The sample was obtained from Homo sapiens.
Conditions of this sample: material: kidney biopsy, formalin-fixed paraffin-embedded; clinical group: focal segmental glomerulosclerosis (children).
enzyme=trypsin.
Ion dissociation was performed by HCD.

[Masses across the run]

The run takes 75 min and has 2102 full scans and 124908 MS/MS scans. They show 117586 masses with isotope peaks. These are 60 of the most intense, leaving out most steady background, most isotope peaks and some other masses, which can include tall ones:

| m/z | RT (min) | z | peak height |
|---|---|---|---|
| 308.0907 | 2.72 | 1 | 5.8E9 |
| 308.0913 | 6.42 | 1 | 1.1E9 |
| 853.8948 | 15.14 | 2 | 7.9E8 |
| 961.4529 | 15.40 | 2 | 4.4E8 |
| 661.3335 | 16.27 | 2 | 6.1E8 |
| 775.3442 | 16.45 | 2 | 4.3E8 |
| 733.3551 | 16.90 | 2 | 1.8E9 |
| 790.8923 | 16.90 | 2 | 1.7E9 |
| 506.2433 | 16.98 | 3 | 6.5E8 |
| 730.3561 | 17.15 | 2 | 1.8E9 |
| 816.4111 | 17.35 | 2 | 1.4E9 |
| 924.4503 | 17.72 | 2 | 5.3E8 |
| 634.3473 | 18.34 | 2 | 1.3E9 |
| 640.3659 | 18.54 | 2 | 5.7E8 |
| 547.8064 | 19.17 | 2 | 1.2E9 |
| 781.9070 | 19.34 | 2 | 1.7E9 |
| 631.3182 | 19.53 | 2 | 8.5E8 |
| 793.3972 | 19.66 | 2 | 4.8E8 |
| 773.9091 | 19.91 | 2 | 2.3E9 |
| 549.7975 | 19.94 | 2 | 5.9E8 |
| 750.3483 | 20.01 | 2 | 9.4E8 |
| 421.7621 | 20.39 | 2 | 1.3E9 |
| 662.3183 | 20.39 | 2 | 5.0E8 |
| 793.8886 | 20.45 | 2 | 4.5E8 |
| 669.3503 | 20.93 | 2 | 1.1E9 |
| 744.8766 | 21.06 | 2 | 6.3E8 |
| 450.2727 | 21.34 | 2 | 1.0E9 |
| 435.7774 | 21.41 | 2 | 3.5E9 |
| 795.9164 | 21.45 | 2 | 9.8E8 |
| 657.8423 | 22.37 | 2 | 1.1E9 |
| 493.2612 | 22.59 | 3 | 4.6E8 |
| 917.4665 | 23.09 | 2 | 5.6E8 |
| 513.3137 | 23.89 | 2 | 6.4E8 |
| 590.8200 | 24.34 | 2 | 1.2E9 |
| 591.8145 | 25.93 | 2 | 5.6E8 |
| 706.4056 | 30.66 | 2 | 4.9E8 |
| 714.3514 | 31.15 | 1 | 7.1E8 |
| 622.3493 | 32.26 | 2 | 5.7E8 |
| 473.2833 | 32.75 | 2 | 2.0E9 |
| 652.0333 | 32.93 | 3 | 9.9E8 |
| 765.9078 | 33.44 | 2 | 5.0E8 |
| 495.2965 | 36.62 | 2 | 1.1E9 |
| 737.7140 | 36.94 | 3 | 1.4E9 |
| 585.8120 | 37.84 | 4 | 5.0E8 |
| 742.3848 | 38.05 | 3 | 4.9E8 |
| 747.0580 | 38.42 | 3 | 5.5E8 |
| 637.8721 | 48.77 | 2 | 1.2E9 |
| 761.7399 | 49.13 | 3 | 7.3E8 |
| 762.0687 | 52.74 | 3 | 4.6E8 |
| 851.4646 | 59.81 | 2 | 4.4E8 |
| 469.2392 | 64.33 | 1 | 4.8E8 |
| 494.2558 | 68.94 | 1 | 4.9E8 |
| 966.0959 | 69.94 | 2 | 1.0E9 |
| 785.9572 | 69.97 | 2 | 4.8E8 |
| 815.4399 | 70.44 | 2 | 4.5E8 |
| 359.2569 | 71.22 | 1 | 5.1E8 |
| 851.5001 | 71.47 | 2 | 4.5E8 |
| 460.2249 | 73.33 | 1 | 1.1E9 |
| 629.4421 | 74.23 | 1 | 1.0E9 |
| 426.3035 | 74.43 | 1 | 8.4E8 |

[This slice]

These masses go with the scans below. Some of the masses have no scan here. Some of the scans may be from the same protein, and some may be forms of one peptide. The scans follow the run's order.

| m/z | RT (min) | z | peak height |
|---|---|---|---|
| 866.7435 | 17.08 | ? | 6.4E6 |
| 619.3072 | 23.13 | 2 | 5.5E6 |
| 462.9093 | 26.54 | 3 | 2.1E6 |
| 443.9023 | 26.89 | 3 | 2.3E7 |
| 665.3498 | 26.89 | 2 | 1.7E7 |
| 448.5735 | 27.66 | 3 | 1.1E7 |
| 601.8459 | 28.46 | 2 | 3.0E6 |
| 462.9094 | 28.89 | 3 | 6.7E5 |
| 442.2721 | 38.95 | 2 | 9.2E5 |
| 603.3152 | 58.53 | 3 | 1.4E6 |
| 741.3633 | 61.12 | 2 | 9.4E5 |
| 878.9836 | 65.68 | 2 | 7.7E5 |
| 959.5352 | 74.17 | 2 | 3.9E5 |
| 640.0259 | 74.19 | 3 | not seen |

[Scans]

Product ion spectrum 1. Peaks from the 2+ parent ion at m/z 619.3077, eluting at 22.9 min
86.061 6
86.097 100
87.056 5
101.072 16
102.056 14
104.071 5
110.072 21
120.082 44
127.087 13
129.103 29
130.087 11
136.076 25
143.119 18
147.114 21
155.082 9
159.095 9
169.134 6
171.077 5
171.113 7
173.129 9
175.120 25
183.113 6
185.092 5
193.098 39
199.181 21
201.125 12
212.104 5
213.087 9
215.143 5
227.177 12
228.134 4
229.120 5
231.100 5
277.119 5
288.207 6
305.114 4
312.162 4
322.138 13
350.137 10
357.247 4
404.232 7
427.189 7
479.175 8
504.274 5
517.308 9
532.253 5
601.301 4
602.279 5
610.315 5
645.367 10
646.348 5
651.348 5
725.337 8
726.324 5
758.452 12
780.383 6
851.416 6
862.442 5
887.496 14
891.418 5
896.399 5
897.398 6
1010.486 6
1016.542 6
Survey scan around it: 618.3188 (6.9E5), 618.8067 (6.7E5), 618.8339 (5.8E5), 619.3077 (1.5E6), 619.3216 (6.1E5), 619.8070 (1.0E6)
Assigned peaks: {"86.10": "imm. L/I", "101.07": "imm. Q", "102.06": "a(1)", "120.08": "imm. F", "129.10": "y(1)-H2O", "130.09": "y(1)-NH3", "147.11": "y(1)", "213.09": "b(2)-H2O", "231.10": "b(2)", "504.27": "y(4)", "780.38": "y(6)", "891.42": "y(7)-NH3"}
Assignment: ETVQEFDLEK (strong, 90%)

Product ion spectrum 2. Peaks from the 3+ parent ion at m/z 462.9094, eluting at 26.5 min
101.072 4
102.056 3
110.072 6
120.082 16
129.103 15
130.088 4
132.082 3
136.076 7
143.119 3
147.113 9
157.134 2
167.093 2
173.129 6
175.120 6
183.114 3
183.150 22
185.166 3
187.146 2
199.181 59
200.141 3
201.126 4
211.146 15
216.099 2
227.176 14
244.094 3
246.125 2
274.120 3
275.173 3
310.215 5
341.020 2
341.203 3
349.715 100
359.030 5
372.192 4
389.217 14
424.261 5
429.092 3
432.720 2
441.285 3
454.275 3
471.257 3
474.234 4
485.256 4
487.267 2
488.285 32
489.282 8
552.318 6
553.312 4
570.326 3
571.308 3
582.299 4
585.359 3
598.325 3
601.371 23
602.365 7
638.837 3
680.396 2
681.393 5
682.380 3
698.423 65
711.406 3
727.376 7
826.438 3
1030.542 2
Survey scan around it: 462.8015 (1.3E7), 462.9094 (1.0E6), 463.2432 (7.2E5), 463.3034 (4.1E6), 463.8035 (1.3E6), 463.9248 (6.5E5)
Assigned peaks: {"102.06": "imm. E", "110.07": "imm. H", "120.08": "imm. F", "129.10": "y(1)-H2O", "130.09": "y(1)-NH3", "147.11": "y(1)", "200.14": "a(2)", "487.27": "y(8)++", "598.33": "y(5)", "711.41": "y(6)", "826.44": "y(7)", "1030.54": "y(9)"}
Assignment: INEGFDLLH(cam)SGK (very weak, 35%)

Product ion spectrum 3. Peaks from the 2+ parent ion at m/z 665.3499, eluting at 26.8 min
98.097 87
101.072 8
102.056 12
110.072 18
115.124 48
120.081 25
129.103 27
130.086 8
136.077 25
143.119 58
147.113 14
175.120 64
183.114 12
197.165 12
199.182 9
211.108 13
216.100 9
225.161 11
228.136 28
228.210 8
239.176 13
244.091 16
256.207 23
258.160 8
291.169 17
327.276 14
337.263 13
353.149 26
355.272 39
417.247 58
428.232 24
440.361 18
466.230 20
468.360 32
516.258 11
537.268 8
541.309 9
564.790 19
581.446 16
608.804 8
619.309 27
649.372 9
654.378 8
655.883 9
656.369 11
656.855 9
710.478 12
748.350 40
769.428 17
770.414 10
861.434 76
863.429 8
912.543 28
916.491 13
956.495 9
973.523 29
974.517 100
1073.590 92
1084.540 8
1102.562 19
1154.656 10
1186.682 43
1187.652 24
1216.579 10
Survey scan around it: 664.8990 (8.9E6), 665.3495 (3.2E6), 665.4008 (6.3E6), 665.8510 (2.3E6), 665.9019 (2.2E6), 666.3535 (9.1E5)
Assigned peaks: {"102.06": "imm. E", "110.07": "imm. H", "120.08": "imm. F", "129.10": "y(1)-H2O", "130.09": "y(1)-NH3", "147.11": "y(1)", "211.11": "b(2)-NH3", "228.14": "b(2)", "291.17": "y(3)", "428.23": "y(4)", "541.31": "y(5)", "608.80": "y(11)++", "769.43": "y(7)", "916.49": "y(8)", "956.50": "y(9)-NH3", "973.52": "y(9)", "1084.54": "y(10)-H2O", "1102.56": "y(10)", "1216.58": "y(11)"}
Assignment: INEGFDLLHSGK (very strong, 99%)

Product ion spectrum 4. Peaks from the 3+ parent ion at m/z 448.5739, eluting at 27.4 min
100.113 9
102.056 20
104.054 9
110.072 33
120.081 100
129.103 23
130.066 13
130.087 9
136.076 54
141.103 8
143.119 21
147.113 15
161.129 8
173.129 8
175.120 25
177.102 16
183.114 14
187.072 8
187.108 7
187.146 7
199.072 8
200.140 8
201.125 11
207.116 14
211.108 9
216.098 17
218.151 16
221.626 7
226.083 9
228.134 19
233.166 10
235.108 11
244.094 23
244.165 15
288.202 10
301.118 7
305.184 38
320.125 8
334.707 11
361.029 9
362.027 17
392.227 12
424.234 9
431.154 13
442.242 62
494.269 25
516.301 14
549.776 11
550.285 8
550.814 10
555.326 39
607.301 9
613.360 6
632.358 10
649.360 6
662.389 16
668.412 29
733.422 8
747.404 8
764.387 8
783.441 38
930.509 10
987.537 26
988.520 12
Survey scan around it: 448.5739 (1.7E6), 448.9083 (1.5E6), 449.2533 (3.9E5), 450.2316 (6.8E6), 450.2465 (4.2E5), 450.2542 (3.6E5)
Assigned peaks: -
Assignment: none found

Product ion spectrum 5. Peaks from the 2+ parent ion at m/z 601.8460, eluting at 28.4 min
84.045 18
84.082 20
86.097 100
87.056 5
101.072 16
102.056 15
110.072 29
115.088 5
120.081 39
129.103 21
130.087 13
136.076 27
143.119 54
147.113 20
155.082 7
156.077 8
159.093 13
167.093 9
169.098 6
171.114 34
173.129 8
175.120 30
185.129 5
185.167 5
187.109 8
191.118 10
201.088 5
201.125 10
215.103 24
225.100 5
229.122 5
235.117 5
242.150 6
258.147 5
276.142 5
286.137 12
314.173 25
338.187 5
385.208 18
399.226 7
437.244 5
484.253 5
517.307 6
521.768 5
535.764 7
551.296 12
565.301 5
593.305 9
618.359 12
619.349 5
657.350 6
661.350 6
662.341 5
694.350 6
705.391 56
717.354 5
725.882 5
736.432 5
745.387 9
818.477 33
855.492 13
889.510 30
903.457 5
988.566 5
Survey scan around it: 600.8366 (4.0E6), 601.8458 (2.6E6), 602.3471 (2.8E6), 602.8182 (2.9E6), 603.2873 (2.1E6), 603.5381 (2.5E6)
Assigned peaks: {"86.10": "imm. L/I", "175.12": "y(1)", "187.11": "a(2)", "215.10": "b(2)", "314.17": "b(3)", "385.21": "b(4)", "399.23": "internal DVAI", "517.31": "y(5)", "618.36": "y(6)", "705.39": "y(7)", "818.48": "y(8)", "889.51": "y(9)", "988.57": "y(10)"}
Assignment: VDVAISTSALAR (very strong, 99%)

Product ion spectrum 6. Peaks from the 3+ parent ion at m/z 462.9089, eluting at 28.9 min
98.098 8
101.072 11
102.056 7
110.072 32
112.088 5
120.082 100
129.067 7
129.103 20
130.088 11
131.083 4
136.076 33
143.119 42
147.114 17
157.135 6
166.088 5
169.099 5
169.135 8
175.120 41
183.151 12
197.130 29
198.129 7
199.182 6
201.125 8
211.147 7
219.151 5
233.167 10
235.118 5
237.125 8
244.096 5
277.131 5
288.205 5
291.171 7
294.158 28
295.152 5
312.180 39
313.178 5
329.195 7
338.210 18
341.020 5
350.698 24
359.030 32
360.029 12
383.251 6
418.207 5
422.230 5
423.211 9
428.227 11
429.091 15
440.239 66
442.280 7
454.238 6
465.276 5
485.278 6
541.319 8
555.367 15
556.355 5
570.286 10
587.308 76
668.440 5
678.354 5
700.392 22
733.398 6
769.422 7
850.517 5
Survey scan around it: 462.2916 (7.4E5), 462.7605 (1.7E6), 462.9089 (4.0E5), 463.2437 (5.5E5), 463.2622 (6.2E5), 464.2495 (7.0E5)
Assigned peaks: {"102.06": "imm. E", "110.07": "imm. H", "120.08": "imm. F", "129.10": "y(1)-H2O", "130.09": "y(1)-NH3", "143.12": "a(1)", "147.11": "y(1)", "291.17": "y(3)", "428.23": "y(4)", "541.32": "y(5)", "769.42": "y(7)"}
Assignment: (cam)-INEGFDLLHSGK (very weak, 35%)

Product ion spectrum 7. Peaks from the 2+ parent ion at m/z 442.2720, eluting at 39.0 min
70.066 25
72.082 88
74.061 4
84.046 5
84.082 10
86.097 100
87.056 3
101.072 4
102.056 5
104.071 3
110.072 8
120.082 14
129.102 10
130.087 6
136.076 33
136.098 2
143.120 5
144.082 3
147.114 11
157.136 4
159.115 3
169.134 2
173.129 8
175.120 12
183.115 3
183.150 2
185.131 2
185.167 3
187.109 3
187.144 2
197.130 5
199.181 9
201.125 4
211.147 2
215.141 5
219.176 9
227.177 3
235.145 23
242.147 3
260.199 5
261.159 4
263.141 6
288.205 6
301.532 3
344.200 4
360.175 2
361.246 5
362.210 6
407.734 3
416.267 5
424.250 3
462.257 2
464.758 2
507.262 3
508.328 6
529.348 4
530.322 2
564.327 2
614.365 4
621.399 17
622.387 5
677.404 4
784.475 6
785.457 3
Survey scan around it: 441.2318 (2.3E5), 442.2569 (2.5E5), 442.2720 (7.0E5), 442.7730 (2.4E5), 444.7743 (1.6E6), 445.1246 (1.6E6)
Assigned peaks: {"72.08": "imm. V", "74.06": "imm. T", "84.08": "imm. K-NH3", "86.10": "imm. L/I", "120.08": "imm. F", "129.10": "y(1)-H2O", "130.09": "y(1)-NH3", "136.08": "imm. Y", "147.11": "y(1)", "187.14": "internal TI-CO", "197.13": "internal TI-H2O", "215.14": "internal TI", "235.15": "a(2)", "260.20": "y(2)", "263.14": "b(2)", "344.20": "internal LFT-H2O", "361.25": "y(3)", "362.21": "internal LFT", "621.40": "y(5)", "784.48": "y(6)"}
Assignment: VYLFTIK (strong, 95%)

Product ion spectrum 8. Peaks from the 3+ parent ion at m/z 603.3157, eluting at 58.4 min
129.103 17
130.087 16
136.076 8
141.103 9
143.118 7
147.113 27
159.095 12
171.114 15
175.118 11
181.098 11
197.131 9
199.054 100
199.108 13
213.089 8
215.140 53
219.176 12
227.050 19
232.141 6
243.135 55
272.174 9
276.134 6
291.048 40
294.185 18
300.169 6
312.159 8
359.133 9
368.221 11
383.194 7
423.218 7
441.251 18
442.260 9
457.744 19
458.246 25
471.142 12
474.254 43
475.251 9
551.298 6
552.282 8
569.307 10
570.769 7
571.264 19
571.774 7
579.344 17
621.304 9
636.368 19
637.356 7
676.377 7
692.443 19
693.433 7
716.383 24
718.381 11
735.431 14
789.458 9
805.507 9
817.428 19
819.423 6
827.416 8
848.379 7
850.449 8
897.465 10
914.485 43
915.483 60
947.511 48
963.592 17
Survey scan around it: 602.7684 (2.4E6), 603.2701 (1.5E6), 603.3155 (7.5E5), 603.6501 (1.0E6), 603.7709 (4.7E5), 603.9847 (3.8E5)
Assigned peaks: {"159.10": "imm. W", "175.12": "y(1)", "215.14": "a(2)", "232.14": "y(2)", "243.14": "b(2)", "312.16": "internal PDV", "368.22": "y(7)++", "474.25": "y(9)++", "579.34": "y(5)", "636.37": "y(6)", "735.43": "y(7)", "850.45": "y(8)", "947.51": "y(9)"}
Assignment: LEIWDGFPDVGPHIGR (very strong, 99%)

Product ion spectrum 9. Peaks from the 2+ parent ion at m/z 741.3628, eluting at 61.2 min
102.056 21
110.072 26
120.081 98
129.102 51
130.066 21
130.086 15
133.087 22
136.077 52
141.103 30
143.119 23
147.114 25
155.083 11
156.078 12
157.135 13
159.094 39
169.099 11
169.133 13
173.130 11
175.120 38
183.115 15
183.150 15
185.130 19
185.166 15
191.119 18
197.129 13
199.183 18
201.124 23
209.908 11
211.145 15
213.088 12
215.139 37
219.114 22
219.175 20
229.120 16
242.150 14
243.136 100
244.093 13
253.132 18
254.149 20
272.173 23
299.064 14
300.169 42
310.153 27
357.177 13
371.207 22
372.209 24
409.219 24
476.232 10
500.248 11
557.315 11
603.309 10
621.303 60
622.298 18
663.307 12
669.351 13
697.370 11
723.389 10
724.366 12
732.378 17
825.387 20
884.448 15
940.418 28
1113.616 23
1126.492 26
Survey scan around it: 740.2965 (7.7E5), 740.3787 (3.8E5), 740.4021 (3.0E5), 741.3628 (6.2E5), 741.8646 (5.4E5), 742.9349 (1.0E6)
Compared with scan 8, this peptide measures about 326.21 Da lighter. Recurring here: that scan's b(2). Moved by the same mass: scan 8's y(5) to 253.13 (y(2) here), y(6) to 310.15 (y(3) here), y(7) to 409.22 (y(4) here), y(9) to 621.30 (y(6) here).
Assigned peaks: {"102.06": "imm. E", "110.07": "imm. H", "120.08": "imm. F", "156.08": "y(1)", "159.09": "imm. W", "215.14": "a(2)", "243.14": "b(2)", "253.13": "y(2)", "254.15": "internal VGP", "310.15": "y(3)", "409.22": "y(4)", "621.30": "y(6)", "825.39": "y(8)", "940.42": "y(9)", "1126.49": "y(10)"}
Assignment: LEIWDGFPDVGPH (very strong, 99%)

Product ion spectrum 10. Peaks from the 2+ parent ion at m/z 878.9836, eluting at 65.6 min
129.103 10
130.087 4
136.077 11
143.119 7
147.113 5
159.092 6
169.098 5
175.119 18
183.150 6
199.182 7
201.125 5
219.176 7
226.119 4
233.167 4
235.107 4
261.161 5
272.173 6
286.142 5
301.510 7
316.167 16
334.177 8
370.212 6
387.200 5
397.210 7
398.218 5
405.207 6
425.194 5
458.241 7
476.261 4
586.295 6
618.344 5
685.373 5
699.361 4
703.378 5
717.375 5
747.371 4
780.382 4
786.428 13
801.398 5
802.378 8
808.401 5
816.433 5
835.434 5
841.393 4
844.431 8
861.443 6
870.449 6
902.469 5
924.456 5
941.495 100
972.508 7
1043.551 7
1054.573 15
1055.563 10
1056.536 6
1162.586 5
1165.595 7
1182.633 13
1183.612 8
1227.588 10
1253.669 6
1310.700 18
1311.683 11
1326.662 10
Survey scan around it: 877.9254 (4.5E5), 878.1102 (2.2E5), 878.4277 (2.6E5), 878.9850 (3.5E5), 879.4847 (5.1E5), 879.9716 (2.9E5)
Assigned peaks: {"169.10": "b(2)-H2O", "175.12": "y(1)", "233.17": "internal FL-CO", "235.11": "internal SF", "261.16": "internal FL", "316.17": "b(3)-H2O", "334.18": "b(3)", "397.21": "internal PEVA", "618.34": "y(6)", "685.37": "b(7)-H2O", "703.38": "b(7)", "844.43": "y(8)", "924.46": "y(9)-NH3", "941.50": "y(9)", "1054.57": "y(10)", "1165.60": "y(11)-NH3", "1182.63": "y(11)", "1253.67": "y(12)", "1310.70": "y(13)"}
Assignment: VSFLGAQLPPEVAAMAR (very strong, 99%)

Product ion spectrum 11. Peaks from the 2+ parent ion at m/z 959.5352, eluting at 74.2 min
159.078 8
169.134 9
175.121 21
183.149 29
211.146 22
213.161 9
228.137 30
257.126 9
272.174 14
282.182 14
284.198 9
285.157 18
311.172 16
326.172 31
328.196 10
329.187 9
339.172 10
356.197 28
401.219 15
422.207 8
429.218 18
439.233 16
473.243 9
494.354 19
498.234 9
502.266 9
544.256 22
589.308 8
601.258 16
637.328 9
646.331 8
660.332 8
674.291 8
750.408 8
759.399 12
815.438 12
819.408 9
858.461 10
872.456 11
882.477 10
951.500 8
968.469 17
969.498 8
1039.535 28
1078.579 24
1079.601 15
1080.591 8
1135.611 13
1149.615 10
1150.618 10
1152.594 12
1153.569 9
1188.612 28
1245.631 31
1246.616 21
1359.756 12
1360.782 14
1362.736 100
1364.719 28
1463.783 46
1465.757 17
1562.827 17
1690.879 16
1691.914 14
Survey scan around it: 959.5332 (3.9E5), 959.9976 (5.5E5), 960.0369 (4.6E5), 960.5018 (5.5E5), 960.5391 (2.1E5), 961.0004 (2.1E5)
Assigned peaks: {"175.12": "y(1)", "228.14": "b(2)", "257.13": "internal QGA", "285.16": "b(3)", "328.20": "a(4)", "339.17": "b(4)-NH3", "356.20": "b(4)", "637.33": "y(5)", "750.41": "y(6)", "968.47": "y(8)", "1039.54": "y(9)", "1150.62": "b(12)-H2O", "1152.59": "y(10)", "1362.74": "y(12)", "1463.78": "y(13)"}
Assignment: VQGAVTPLLASMISFIDR (very strong, 99%)

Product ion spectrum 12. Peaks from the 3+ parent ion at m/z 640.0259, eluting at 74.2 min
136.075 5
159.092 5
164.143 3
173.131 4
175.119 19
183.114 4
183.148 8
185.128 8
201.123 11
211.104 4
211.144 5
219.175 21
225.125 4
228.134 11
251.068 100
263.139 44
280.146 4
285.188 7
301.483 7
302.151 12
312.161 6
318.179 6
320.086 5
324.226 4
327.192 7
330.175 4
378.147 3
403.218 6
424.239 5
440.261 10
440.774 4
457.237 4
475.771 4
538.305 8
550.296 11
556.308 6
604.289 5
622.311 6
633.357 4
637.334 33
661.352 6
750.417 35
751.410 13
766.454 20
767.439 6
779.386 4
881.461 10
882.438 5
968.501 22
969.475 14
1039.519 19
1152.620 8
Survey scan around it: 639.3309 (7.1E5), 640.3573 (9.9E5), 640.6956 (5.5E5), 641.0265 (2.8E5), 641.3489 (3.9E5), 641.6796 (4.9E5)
The same neutral mass as scan 11, at another charge and at about the same time. Shared peaks include scan 11's b(2), y(1), y(5), y(6) and y(9).
Assigned peaks: {"175.12": "y(1)", "211.10": "b(2)-NH3", "228.13": "b(2)", "538.31": "b(6)-H2O", "550.30": "y(4)", "556.31": "b(6)", "633.36": "y(11)++", "637.33": "y(5)", "750.42": "y(6)", "766.45": "b(8)", "881.46": "y(7)", "968.50": "y(8)", "1039.52": "y(9)", "1152.62": "y(10)"}
Assignment: VQGAVTPLLASMISFIDR (very strong, 99%)

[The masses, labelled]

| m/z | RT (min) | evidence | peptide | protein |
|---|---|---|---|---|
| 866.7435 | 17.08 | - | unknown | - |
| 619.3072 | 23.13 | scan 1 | ETVQEFDLEK | RNF213 |
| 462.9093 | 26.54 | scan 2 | INEGFDLLH(cam)SGK (only a guess) | ADH1B (or a close relative), if the peptide is right |
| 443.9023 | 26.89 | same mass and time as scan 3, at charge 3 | INEGFDLLHSGK | ADH1B (or a close relative) |
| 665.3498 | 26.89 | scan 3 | INEGFDLLHSGK | ADH1B (or a close relative) |
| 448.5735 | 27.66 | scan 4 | unknown | - |
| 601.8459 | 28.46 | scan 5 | VDVAISTSALAR | COMMD5 |
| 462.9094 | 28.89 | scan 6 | (cam)-INEGFDLLHSGK (only a guess) | ADH1B (or a close relative), if the peptide is right |
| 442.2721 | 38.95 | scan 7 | VYLFTIK | ITGA2 |
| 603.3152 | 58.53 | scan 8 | LEIWDGFPDVGPHIGR | NRP1 |
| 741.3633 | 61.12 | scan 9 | LEIWDGFPDVGPH | NRP1 |
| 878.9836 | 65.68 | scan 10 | VSFLGAQLPPEVAAMAR | COMMD5 |
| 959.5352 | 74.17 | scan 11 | VQGAVTPLLASMISFIDR | RNF213 |
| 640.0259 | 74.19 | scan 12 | VQGAVTPLLASMISFIDR | RNF213 |

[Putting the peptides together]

- Scans 1, 11 and 12: 2 peptides of E3 ubiquitin-protein ligase RNF213 (RNF213, Q63HN8). These scans cover residues 3628-3645 and 4946-4955 of its 5207 residues.
- Scans 5 and 10: 2 peptides of COMM domain-containing protein 5 (COMMD5, Q9GZQ3). These scans cover residues 22-38 and 159-170 of its 224 residues.
- Scans 8 and 9: 2 peptides of Neuropilin-1 (NRP1, O14786). These scans cover residues 211-226 of its 923 residues.